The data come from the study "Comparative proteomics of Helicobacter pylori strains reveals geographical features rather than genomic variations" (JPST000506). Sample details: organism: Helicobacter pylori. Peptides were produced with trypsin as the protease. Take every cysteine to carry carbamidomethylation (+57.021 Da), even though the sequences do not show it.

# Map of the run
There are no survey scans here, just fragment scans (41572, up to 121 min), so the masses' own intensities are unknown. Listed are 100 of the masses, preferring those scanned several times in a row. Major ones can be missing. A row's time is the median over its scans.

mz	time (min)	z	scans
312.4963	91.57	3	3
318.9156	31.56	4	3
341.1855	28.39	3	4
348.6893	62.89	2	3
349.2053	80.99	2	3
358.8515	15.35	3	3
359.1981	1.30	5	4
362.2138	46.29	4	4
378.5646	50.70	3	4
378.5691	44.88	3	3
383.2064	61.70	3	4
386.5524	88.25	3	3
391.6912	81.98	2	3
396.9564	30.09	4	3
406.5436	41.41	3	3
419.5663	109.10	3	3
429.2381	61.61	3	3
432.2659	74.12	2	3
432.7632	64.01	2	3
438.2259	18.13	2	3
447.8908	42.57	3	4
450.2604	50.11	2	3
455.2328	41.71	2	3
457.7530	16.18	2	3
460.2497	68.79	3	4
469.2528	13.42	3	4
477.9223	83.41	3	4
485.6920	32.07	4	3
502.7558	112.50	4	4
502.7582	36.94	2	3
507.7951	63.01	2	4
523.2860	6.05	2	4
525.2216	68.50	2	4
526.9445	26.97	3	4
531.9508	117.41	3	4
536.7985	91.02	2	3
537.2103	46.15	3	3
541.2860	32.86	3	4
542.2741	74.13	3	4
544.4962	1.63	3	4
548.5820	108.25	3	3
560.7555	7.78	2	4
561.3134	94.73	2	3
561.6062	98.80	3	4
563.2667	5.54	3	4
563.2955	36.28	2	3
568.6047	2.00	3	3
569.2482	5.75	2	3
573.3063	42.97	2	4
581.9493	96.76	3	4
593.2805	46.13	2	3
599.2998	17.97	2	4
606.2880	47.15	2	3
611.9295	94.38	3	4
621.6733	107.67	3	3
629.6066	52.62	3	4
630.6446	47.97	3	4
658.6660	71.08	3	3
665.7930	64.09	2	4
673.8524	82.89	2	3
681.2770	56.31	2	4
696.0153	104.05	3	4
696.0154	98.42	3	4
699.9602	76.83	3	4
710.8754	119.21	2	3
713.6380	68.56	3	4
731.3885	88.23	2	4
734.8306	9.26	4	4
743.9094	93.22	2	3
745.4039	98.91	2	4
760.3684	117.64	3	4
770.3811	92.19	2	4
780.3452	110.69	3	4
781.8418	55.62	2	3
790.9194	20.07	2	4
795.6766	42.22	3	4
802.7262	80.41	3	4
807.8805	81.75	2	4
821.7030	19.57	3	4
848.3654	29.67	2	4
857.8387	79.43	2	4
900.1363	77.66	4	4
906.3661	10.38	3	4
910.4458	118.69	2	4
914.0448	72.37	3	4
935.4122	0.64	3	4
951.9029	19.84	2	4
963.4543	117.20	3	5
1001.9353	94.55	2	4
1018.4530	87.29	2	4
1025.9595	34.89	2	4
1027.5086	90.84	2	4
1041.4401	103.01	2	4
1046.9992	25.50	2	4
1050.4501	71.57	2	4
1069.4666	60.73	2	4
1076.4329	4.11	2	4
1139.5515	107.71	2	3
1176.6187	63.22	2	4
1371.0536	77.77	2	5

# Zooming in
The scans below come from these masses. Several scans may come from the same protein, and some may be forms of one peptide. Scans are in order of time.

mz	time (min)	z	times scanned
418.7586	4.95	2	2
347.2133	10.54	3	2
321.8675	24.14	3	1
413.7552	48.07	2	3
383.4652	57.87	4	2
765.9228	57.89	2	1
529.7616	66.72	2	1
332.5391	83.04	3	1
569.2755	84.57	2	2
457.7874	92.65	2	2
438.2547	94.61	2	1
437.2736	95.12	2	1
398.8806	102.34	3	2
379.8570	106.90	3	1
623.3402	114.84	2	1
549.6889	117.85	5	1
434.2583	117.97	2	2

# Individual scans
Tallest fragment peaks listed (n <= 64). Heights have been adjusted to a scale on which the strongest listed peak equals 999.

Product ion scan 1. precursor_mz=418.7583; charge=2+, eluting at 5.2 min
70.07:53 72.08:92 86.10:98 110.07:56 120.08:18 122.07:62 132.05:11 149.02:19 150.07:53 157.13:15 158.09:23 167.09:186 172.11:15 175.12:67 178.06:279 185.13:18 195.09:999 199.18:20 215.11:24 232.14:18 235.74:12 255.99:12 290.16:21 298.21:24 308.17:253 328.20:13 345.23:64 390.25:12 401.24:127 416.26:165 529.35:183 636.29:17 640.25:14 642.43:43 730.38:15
Best candidate: GHIIAIGR
Reliability: 99%
Source protein: YbhB/YbcL family Raf kinase inhibitor-like protein (HGK51_01135, A0ABD7CAT9)
Fragment annotation: 175.12 -> y1, 232.14 -> y2, 345.23 -> y3, 416.26 -> y4, 529.35 -> y5, 642.43 -> y6, 390.25 -> y7(2+), 195.09 -> b2, 308.17 -> b3, 158.09 -> y1-NH3, 215.11 -> y2-NH3, 328.20 -> y3-NH3, 290.16 -> b3-H2O, 167.09 -> a2, 157.13 -> int(IA-CO), 185.13 -> int(IA), 298.21 -> int(IIA), 86.10 -> Imm-L/I, 110.07 -> Imm-H

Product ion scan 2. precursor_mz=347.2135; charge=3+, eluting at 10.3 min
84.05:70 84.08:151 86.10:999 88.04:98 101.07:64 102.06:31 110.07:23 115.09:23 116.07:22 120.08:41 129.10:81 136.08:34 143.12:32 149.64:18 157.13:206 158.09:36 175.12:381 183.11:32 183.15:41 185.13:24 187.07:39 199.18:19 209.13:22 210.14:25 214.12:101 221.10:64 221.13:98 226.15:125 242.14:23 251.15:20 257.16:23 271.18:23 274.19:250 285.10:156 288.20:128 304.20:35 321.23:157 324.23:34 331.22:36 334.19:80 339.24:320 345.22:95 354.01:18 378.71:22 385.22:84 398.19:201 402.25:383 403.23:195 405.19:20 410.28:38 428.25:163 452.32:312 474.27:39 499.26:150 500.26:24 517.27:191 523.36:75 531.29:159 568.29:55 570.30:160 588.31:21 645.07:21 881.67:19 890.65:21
Best candidate: KPIIADGGIR
Reliability: 99%
Source protein: GMP reductase (guaC, A0AAE7TS87)
Fragment annotation: 175.12 -> y1, 288.20 -> y2, 345.22 -> y3, 402.25 -> y4, 517.27 -> y5, 588.31 -> y6, 226.15 -> b2, 339.24 -> b3, 452.32 -> b4, 523.36 -> b5, 158.09 -> y1-NH3, 271.18 -> y2-NH3, 385.22 -> y4-NH3, 499.26 -> y5-H2O, 570.30 -> y6-H2O, 209.13 -> b2-NH3, 321.23 -> b3-H2O, 157.13 -> int(IA-CO), 185.13 -> int(IA), 187.07 -> int(AD), 324.23 -> int(PII), 84.08 -> Imm-K-NH3, 86.10 -> Imm-L/I, 88.04 -> Imm-D
Probable second peptide in the scan: M(ox)HLLGAEVR, charge 3, m/z 347.86; its peaks: 274.19 -> y2, 285.10 -> b2, 398.19 -> b3, 403.23 -> y3, 474.27 -> y4, 531.29 -> y5, 568.29 -> b5

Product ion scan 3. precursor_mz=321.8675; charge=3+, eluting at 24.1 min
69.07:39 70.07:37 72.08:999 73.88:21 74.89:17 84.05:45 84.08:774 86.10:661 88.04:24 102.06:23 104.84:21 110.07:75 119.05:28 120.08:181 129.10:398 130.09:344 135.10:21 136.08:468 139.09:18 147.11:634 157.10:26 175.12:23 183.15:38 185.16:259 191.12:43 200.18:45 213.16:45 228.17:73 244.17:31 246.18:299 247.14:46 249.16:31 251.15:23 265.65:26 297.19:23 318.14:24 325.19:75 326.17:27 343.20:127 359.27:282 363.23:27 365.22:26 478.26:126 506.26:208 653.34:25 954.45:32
Best candidate: KVDYVIVK
Reliability: 99%
Source protein: GMP reductase (guaC, A0AAE7TS87)
Fragment annotation: 147.11 -> y1, 246.18 -> y2, 359.27 -> y3, 228.17 -> b2, 343.20 -> b3, 506.26 -> b4, 129.10 -> y1-H2O, 130.09 -> y1-NH3, 325.19 -> b3-H2O, 326.17 -> b3-NH3, 200.18 -> a2, 478.26 -> a4, 185.16 -> int(VI-CO), 213.16 -> int(VI), 72.08 -> Imm-V, 84.08 -> Imm-K-NH3, 86.10 -> Imm-L/I, 88.04 -> Imm-D, 136.08 -> Imm-Y

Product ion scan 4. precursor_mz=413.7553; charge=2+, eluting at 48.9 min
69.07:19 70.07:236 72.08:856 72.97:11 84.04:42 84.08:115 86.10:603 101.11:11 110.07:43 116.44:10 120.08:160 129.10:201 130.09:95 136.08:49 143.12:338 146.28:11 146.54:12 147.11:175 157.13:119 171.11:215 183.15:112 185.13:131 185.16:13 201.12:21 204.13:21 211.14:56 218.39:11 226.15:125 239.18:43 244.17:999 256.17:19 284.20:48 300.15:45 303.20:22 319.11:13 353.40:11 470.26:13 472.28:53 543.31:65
Best candidate: VAIALDPK
Reliability: 98%
Source protein: Flagellar P-ring protein (flgI, A0ABD7CBP7)
Fragment annotation: 147.11 -> y1, 244.17 -> y2, 472.28 -> y4, 543.31 -> y5, 171.11 -> b2, 284.20 -> b3, 129.10 -> y1-H2O, 130.09 -> y1-NH3, 226.15 -> y2-H2O, 143.12 -> a2, 157.13 -> int(AI-CO), 185.13 -> int(AI), 256.17 -> int(AIA), 300.15 -> int(ALD), 70.07 -> Imm-P, 72.08 -> Imm-V, 84.08 -> Imm-K-NH3, 86.10 -> Imm-L/I, 101.11 -> Imm-K

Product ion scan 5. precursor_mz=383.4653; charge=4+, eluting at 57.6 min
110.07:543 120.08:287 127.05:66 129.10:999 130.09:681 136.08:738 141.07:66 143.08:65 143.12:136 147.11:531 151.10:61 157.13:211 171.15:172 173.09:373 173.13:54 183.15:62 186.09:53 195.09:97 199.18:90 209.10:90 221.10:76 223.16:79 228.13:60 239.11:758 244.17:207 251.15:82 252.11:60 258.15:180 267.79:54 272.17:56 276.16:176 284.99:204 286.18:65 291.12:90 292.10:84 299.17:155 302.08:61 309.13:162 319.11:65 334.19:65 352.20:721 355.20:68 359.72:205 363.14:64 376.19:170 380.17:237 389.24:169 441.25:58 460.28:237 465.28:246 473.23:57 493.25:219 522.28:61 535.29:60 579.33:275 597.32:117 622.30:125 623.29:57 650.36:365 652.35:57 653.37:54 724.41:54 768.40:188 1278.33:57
Best candidate: THILNAIGNHALEK
Reliability: 99%
Source protein: Chromosomal replication initiator protein DnaA (dnaA, O26057)
Fragment annotation: 147.11 -> y1, 276.16 -> y2, 389.24 -> y3, 460.28 -> y4, 597.32 -> y5, 299.17 -> y5(2+), 768.40 -> y7, 441.25 -> y8(2+), 239.11 -> b2, 352.20 -> b3, 465.28 -> b4, 579.33 -> b5, 650.36 -> b6, 129.10 -> y1-H2O, 130.09 -> y1-NH3, 258.15 -> y2-H2O, 376.19 -> y7-NH3(2+), 221.10 -> b2-H2O, 334.19 -> b3-H2O, 186.09 -> int(NA), 209.10 -> int(HA), 223.16 -> int(HI-CO), 228.13 -> int(LN), 251.15 -> int(HI), 252.11 -> int(NH), 309.13 -> int(GNH), 380.17 -> int(GNHA), 110.07 -> Imm-H

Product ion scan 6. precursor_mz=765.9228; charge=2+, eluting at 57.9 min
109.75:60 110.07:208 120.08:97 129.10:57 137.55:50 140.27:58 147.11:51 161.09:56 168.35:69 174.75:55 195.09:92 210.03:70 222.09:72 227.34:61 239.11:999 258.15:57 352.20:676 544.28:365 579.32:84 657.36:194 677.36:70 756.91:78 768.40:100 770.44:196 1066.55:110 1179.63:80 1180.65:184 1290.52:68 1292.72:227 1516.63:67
The same neutral mass as scan 5, in a different charge state and at about the same time. Recurring here: that scan's b2, b3, b5, y1 and y7.
Best candidate: THILNAIGNHALEK
Reliability: 90%
Source protein: Chromosomal replication initiator protein DnaA (dnaA, O26057)
Fragment annotation: 147.11 -> y1, 768.40 -> y7, 1066.55 -> y10, 1179.63 -> y11, 1292.72 -> y12, 239.11 -> b2, 352.20 -> b3, 579.32 -> b5, 129.10 -> y1-H2O, 258.15 -> y2-H2O, 756.91 -> p-H2O(2+), 110.07 -> Imm-H

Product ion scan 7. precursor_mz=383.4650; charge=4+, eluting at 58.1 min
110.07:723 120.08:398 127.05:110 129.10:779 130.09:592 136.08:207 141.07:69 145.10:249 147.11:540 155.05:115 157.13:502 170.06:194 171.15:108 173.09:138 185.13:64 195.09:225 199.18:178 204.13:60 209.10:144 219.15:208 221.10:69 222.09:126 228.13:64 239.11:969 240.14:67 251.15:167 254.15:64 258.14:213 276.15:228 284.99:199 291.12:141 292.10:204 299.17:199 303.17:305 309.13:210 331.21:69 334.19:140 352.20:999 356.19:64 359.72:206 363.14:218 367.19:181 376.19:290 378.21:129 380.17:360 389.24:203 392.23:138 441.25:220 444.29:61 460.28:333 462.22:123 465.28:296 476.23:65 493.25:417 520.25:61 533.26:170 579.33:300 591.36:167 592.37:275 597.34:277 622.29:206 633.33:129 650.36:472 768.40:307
Same neutral mass as scan 6, at another charge and at about the same time. Recurring here: scan 6's b2, b3, b5, y1 and y7.
Best candidate: THILNAIGNHALEK
Reliability: 99%
Source protein: Chromosomal replication initiator protein DnaA (dnaA, O26057)
Fragment annotation: 147.11 -> y1, 276.15 -> y2, 389.24 -> y3, 460.28 -> y4, 597.34 -> y5, 299.17 -> y5(2+), 356.19 -> y6(2+), 768.40 -> y7, 441.25 -> y8(2+), 239.11 -> b2, 352.20 -> b3, 465.28 -> b4, 579.33 -> b5, 650.36 -> b6, 129.10 -> y1-H2O, 130.09 -> y1-NH3, 258.14 -> y2-H2O, 376.19 -> y7-NH3(2+), 221.10 -> b2-H2O, 334.19 -> b3-H2O, 633.33 -> b6-NH3, 157.13 -> int(AI-CO), 185.13 -> int(AI), 209.10 -> int(HA), 228.13 -> int(LN), 251.15 -> int(HI), 309.13 -> int(GNH), 380.17 -> int(GNHA), 110.07 -> Imm-H

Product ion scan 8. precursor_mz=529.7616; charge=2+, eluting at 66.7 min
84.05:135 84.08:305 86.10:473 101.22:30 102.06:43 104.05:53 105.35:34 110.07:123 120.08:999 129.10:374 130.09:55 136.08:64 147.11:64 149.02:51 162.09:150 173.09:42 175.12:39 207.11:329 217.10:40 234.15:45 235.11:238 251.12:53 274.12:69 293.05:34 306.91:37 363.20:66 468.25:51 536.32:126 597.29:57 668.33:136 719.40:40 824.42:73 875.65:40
Best candidate: FSGVAESFSK
Reliability: 99%
Source protein: Outer membrane family protein (F7218_07290, A0A7K1P1R9)
Fragment annotation: 147.11 -> y1, 234.15 -> y2, 468.25 -> y4, 597.29 -> y5, 668.33 -> y6, 824.42 -> y8, 235.11 -> b2, 129.10 -> y1-H2O, 130.09 -> y1-NH3, 363.20 -> y3-H2O, 217.10 -> b2-H2O, 274.12 -> b3-H2O, 207.11 -> a2, 84.05 -> Imm-E-H2O, 84.08 -> Imm-K-NH3, 102.06 -> Imm-E, 120.08 -> Imm-F

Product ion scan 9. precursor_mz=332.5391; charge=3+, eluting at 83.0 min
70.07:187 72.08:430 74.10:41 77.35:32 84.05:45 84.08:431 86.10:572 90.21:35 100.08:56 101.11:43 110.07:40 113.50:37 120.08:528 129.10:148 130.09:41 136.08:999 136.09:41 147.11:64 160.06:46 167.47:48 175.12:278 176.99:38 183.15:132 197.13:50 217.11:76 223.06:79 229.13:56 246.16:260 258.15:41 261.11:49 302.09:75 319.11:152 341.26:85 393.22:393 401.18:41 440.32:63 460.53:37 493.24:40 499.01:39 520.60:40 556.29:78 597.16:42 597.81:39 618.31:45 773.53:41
Best candidate: KLVVYFAR
Reliability: 99%
Source protein: Chromosomal replication initiator protein DnaA (dnaA, O26057)
Fragment annotation: 175.12 -> y1, 246.16 -> y2, 393.22 -> y3, 556.29 -> y4, 341.26 -> b3, 440.32 -> b4, 229.13 -> y2-NH3, 101.11 -> a1, 72.08 -> Imm-V, 84.08 -> Imm-K-NH3, 86.10 -> Imm-L/I, 120.08 -> Imm-F, 136.08 -> Imm-Y

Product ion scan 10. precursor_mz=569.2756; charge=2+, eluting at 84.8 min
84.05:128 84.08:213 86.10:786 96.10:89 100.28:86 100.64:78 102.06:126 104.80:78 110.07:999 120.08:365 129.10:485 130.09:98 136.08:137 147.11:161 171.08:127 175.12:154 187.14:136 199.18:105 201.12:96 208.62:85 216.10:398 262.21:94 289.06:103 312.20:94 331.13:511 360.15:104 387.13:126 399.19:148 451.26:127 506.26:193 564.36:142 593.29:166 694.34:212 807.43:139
Best candidate: TNDLTSPFDK
Reliability: 99%
Source protein: Outer membrane family protein (F7218_07290, A0A7K1P1R9)
Fragment annotation: 147.11 -> y1, 506.26 -> y4, 593.29 -> y5, 694.34 -> y6, 807.43 -> y7, 216.10 -> b2, 331.13 -> b3, 129.10 -> y1-H2O, 130.09 -> y1-NH3, 360.15 -> int(PFD), 84.08 -> Imm-K-NH3, 86.10 -> Imm-L/I, 120.08 -> Imm-F

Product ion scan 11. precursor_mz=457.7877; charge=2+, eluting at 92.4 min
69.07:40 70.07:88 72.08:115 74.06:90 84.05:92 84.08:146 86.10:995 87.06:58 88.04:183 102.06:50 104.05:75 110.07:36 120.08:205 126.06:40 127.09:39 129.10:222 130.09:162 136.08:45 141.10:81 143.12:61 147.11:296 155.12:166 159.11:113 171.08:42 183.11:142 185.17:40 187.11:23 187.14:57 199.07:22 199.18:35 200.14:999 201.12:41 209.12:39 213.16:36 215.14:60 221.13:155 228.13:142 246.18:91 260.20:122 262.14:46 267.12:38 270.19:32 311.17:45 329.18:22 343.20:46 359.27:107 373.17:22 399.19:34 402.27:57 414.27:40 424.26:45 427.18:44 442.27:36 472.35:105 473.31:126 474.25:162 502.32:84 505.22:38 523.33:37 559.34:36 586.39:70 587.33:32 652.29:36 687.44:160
Best candidate: NITIAGVVK
Reliability: 99%
Source protein: Flagellar P-ring protein (flgI, A0ABD7CBP7)
Fragment annotation: 147.11 -> y1, 246.18 -> y2, 402.27 -> y4, 473.31 -> y5, 586.39 -> y6, 687.44 -> y7, 228.13 -> b2, 329.18 -> b3, 442.27 -> b4, 129.10 -> y1-H2O, 130.09 -> y1-NH3, 311.17 -> b3-H2O, 424.26 -> b4-H2O, 87.06 -> a1, 200.14 -> a2, 414.27 -> a4, 187.14 -> int(IT-CO), 215.14 -> int(IT), 343.20 -> int(TIAG), 72.08 -> Imm-V, 74.06 -> Imm-T, 84.08 -> Imm-K-NH3, 86.10 -> Imm-L/I

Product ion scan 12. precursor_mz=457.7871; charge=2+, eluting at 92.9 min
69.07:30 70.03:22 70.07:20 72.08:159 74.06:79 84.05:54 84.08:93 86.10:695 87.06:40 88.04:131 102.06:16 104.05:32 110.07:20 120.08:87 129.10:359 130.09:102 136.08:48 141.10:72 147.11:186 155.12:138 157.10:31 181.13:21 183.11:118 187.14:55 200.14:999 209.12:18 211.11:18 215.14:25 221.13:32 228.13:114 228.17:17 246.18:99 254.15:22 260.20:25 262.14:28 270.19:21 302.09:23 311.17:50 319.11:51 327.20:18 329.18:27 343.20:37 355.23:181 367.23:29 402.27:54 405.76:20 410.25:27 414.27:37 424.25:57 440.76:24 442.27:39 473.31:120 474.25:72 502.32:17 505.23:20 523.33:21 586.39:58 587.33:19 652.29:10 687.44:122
Same precursor as scan 11. Recurring here: that scan's b3, b4, y1, y2, y4, y5, y6 and y7.
Best candidate: NITIAGVVK
Reliability: 99%
Source protein: Flagellar P-ring protein (flgI, A0ABD7CBP7)
Fragment annotation: 147.11 -> y1, 246.18 -> y2, 402.27 -> y4, 473.31 -> y5, 586.39 -> y6, 687.44 -> y7, 228.13 -> b2, 329.18 -> b3, 442.27 -> b4, 129.10 -> y1-H2O, 130.09 -> y1-NH3, 228.17 -> y2-H2O, 211.11 -> b2-NH3, 311.17 -> b3-H2O, 424.25 -> b4-H2O, 87.06 -> a1, 200.14 -> a2, 414.27 -> a4, 157.10 -> int(GV), 187.14 -> int(IT-CO), 215.14 -> int(IT), 327.20 -> int(AGVV), 343.20 -> int(TIAG), 72.08 -> Imm-V, 74.06 -> Imm-T, 84.08 -> Imm-K-NH3, 86.10 -> Imm-L/I
Probable second peptide in the scan: RIM(ox)GLMFNEDK, charge 3, m/z 457.22; its peaks: 262.14 -> y2, 270.19 -> b2, 474.25 -> b4, 505.23 -> y4, 587.33 -> b5, 652.29 -> y5

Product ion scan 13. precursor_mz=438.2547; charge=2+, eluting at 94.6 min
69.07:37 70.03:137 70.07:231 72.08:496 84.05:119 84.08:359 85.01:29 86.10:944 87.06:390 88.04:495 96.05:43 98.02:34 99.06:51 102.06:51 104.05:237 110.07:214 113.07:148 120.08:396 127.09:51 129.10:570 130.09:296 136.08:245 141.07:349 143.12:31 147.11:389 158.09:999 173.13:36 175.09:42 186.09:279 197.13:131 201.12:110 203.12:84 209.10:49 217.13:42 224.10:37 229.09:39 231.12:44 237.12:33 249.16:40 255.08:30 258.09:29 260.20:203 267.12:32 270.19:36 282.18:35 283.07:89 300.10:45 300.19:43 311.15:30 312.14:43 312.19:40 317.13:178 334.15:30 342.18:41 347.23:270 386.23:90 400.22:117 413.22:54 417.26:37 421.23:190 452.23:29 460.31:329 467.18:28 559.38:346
Best candidate: NAMVLSLK
Reliability: 99%
Source protein: Flagellar P-ring protein (flgI, A0ABD7CBP7)
Fragment annotation: 147.11 -> y1, 260.20 -> y2, 347.23 -> y3, 460.31 -> y4, 559.38 -> y5, 186.09 -> b2, 317.13 -> b3, 129.10 -> y1-H2O, 130.09 -> y1-NH3, 300.10 -> b3-NH3, 87.06 -> a1, 158.09 -> a2, 173.13 -> int(LS-CO), 201.12 -> int(LS), 203.12 -> int(MV-CO), 231.12 -> int(MV), 282.18 -> int(VLS-H2O), 300.19 -> int(VLS), 72.08 -> Imm-V, 84.08 -> Imm-K-NH3, 86.10 -> Imm-L/I, 104.05 -> Imm-M

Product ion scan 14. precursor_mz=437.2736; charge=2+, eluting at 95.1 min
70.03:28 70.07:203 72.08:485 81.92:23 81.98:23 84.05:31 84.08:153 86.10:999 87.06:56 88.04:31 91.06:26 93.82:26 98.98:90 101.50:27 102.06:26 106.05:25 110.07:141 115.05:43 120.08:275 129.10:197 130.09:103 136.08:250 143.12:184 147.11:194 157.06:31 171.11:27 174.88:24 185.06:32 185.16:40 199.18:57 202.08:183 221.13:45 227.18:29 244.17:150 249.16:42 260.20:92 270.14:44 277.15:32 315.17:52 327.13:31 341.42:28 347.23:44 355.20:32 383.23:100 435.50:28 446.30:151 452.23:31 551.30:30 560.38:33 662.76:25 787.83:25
Best candidate: SNLIVSLK
Reliability: 65%
Alternatives: SNLLVSLK [35%]
These differ only by I and L, which have the same mass.
Source protein: Outer membrane family protein (F7218_07290, A0A7K1P1R9)
Fragment annotation under the best match: 147.11 -> y1, 260.20 -> y2, 347.23 -> y3, 446.30 -> y4, 202.08 -> b2, 315.17 -> b3, 129.10 -> y1-H2O, 130.09 -> y1-NH3, 185.06 -> b2-NH3, 199.18 -> int(LI-CO), 227.18 -> int(LI), 72.08 -> Imm-V, 84.08 -> Imm-K-NH3, 86.10 -> Imm-L/I, 87.06 -> Imm-N

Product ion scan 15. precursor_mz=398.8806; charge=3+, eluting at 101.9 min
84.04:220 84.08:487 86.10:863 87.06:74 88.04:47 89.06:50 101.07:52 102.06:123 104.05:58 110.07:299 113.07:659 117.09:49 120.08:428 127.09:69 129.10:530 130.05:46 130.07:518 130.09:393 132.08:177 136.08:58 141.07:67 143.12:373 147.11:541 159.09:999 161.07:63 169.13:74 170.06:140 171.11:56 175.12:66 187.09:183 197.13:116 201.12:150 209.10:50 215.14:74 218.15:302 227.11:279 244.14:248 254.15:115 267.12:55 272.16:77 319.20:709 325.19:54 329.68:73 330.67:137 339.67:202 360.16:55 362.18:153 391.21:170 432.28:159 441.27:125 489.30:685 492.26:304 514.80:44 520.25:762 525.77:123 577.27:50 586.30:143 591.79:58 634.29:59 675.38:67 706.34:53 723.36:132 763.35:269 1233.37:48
Best candidate: SRFEWGITAK
Reliability: 99%
Source protein: Chromosomal replication initiator protein DnaA (dnaA, O26057)
Fragment annotation: 147.11 -> y1, 218.15 -> y2, 319.20 -> y3, 432.28 -> y4, 489.30 -> y5, 675.38 -> y6, 244.14 -> b2, 391.21 -> b3, 520.25 -> b4, 763.35 -> b6, 129.10 -> y1-H2O, 130.09 -> y1-NH3, 201.12 -> y2-NH3, 329.68 -> y6-NH3(2+), 227.11 -> b2-NH3, 492.26 -> a4, 143.12 -> int(GI-CO), 171.11 -> int(GI), 197.13 -> int(IT-H2O), 215.14 -> int(IT), 254.15 -> int(GIT-H2O), 272.16 -> int(GIT), 84.04 -> Imm-E-H2O, 84.08 -> Imm-K-NH3, 86.10 -> Imm-L/I, 102.06 -> Imm-E, 120.08 -> Imm-F, 159.09 -> Imm-W

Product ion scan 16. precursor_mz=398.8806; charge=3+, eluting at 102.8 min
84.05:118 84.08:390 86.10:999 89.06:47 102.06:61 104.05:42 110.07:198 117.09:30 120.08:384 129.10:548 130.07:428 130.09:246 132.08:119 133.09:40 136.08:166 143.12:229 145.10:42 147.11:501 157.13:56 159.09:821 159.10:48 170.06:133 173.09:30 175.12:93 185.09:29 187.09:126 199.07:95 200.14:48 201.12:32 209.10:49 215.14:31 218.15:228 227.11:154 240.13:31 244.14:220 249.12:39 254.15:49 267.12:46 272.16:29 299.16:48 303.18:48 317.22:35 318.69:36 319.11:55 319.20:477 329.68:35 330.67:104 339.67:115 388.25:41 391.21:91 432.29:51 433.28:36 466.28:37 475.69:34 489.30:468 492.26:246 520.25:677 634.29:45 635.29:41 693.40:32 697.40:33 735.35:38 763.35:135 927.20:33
The same precursor as scan 15. The peaks in common include scan 15's b3, b4, b6, y1, y2, y3, y4 and y5.
Best candidate: SRFEWGITAK
Reliability: 99%
Source protein: Chromosomal replication initiator protein DnaA (dnaA, O26057)
Fragment annotation: 147.11 -> y1, 218.15 -> y2, 319.20 -> y3, 432.29 -> y4, 489.30 -> y5, 244.14 -> b2, 391.21 -> b3, 520.25 -> b4, 763.35 -> b6, 129.10 -> y1-H2O, 130.09 -> y1-NH3, 200.14 -> y2-H2O, 201.12 -> y2-NH3, 329.68 -> y6-NH3(2+), 227.11 -> b2-NH3, 492.26 -> a4, 735.35 -> a6, 145.10 -> int(TA-CO), 173.09 -> int(TA), 215.14 -> int(IT), 254.15 -> int(GIT-H2O), 272.16 -> int(GIT), 84.05 -> Imm-E-H2O, 84.08 -> Imm-K-NH3, 86.10 -> Imm-L/I, 102.06 -> Imm-E, 120.08 -> Imm-F, 159.09 -> Imm-W

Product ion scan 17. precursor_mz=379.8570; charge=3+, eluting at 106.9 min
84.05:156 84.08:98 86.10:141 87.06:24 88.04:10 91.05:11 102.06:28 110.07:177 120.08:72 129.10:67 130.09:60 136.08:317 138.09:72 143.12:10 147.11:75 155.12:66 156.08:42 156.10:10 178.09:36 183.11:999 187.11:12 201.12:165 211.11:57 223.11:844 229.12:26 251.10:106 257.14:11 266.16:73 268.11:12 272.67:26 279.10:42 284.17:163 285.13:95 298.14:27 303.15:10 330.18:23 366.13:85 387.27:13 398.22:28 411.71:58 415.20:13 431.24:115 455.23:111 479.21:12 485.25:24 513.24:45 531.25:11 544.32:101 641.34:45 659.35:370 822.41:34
Best candidate: EVSYDLFHK
Reliability: 99%
Source protein: Flagellar P-ring protein (flgI, A0ABD7CBP7)
Fragment annotation: 147.11 -> y1, 284.17 -> y2, 431.24 -> y3, 544.32 -> y4, 272.67 -> y4(2+), 659.35 -> y5, 330.18 -> y5(2+), 822.41 -> y6, 411.71 -> y6(2+), 455.23 -> y7(2+), 229.12 -> b2, 479.21 -> b4, 129.10 -> y1-H2O, 130.09 -> y1-NH3, 266.16 -> y2-H2O, 641.34 -> y5-H2O, 211.11 -> b2-H2O, 298.14 -> b3-H2O, 102.06 -> a1, 201.12 -> a2, 187.11 -> int(VS), 223.11 -> int(SY-CO), 251.10 -> int(SY), 257.14 -> int(FH-CO), 279.10 -> int(YD), 285.13 -> int(FH), 366.13 -> int(SYD), 398.22 -> int(LFH), 513.24 -> int(DLFH), 84.05 -> Imm-E-H2O, 84.08 -> Imm-K-NH3, 86.10 -> Imm-L/I, 88.04 -> Imm-D, 110.07 -> Imm-H, 120.08 -> Imm-F, 136.08 -> Imm-Y

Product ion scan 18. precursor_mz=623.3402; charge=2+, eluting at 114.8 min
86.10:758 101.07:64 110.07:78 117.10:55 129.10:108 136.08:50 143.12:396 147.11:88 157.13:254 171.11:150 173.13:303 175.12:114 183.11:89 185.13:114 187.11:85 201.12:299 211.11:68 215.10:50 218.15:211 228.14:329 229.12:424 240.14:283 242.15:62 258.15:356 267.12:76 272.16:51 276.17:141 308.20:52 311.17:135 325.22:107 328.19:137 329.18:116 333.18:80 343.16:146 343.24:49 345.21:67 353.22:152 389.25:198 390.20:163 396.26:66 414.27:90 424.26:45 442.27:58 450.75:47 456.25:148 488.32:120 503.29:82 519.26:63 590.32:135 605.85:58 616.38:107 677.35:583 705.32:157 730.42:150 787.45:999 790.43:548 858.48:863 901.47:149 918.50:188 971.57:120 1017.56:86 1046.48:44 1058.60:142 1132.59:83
Best candidate: IDVQISSIGDAK
Reliability: 99%
Source protein: Flagellar P-ring protein (flgI, A0ABD7CBP7)
Fragment annotation: 147.11 -> y1, 218.15 -> y2, 333.18 -> y3, 390.20 -> y4, 503.29 -> y5, 590.32 -> y6, 677.35 -> y7, 790.43 -> y8, 918.50 -> y9, 1017.56 -> y10, 1132.59 -> y11, 229.12 -> b2, 328.19 -> b3, 456.25 -> b4, 129.10 -> y1-H2O, 901.47 -> y9-NH3, 450.75 -> y9-H2O(2+), 211.11 -> b2-H2O, 201.12 -> a2, 240.14 -> int(SIG-H2O), 258.15 -> int(SIG), 311.17 -> int(QIS-H2O), 329.18 -> int(QIS), 343.16 -> int(DVQ), 86.10 -> Imm-L/I, 101.07 -> Imm-Q

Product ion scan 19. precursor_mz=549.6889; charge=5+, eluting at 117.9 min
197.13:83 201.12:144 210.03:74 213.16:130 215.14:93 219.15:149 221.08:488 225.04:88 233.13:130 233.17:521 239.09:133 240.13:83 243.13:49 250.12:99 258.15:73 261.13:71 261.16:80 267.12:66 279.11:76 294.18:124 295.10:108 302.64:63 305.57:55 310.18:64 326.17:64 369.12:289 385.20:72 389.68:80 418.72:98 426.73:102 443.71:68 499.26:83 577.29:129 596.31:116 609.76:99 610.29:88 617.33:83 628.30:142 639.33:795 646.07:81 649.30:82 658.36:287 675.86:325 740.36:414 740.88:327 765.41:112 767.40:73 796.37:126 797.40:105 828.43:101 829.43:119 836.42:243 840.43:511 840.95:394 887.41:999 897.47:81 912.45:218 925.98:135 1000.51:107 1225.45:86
Best candidate: none found

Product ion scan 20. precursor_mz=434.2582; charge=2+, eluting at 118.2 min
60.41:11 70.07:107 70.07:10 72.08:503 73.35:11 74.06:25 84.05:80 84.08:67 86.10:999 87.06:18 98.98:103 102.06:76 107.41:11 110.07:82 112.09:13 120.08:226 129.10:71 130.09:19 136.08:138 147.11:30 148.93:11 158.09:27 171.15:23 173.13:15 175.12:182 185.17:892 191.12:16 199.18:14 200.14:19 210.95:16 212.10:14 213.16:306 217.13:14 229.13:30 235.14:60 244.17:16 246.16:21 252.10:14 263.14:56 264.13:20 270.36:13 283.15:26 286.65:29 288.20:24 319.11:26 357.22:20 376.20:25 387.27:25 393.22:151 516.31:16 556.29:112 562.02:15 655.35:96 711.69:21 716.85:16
Against scan 9, the neutral mass is about 128.09 Da lighter. Recurring here: scan 9's y1, y2, y3 and y4. Moved by the same mass: scan 9's b3 to 213.16 (b2 here).
Best candidate: LVVYFAR
Reliability: 98%
Source protein: Chromosomal replication initiator protein DnaA (dnaA, O26057)
Fragment annotation: 175.12 -> y1, 246.16 -> y2, 393.22 -> y3, 556.29 -> y4, 655.35 -> y5, 213.16 -> b2, 158.09 -> y1-NH3, 229.13 -> y2-NH3, 376.20 -> y3-NH3, 185.17 -> a2, 235.14 -> int(VY-CO), 263.14 -> int(VY), 72.08 -> Imm-V, 86.10 -> Imm-L/I, 112.09 -> Imm-R-NH3, 120.08 -> Imm-F, 136.08 -> Imm-Y

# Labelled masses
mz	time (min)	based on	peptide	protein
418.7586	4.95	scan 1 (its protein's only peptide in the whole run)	GHIIAIGR	YbhB/YbcL family Raf kinase inhibitor-like protein (A0ABD7CAT9) (rests on one peptide)
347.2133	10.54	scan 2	KPIIADGGIR	guaC
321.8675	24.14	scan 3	KVDYVIVK	guaC
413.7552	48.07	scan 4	VAIALDPK	flgI
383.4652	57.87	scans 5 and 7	THILNAIGNHALEK	dnaA
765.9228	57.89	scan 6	THILNAIGNHALEK	dnaA
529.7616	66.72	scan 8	FSGVAESFSK	Outer membrane family protein (A0A7K1P1R9)
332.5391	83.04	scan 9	KLVVYFAR	dnaA
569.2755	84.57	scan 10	TNDLTSPFDK	Outer membrane family protein (A0A7K1P1R9)
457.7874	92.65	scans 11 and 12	NITIAGVVK	flgI
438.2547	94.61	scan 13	NAMVLSLK	flgI
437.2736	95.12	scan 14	SNLIVSLK (I or L uncertain)	Outer membrane family protein (A0A7K1P1R9)
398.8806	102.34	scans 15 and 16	SRFEWGITAK	dnaA
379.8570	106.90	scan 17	EVSYDLFHK	flgI
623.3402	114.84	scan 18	IDVQISSIGDAK	flgI
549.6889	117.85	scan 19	unknown	-
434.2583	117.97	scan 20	LVVYFAR	dnaA

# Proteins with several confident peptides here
- Scans 2 and 3: 2 peptides of GMP reductase (guaC, A0AAE7TS87). These scans cover residues 201-210 and 309-316 of its 325 residues.
- Scans 4, 11, 12, 13, 17 and 18: 5 peptides of Flagellar P-ring protein (flgI, A0ABD7CBP7). These scans cover residues 101-112, 161-177, 199-206 and 302-310 of its 342 residues.
- Scans 5, 6, 7, 9, 15, 16 and 20: 4 peptides of Chromosomal replication initiator protein DnaA (dnaA, O26057). These scans cover residues 157-170, 260-269 and 384-391 of its 457 residues.
- Scans 8, 10 and 14: 3 peptides of Outer membrane family protein (F7218_07290, A0A7K1P1R9). These scans cover residues 28-37, 426-435 and 445-452 of its 455 residues.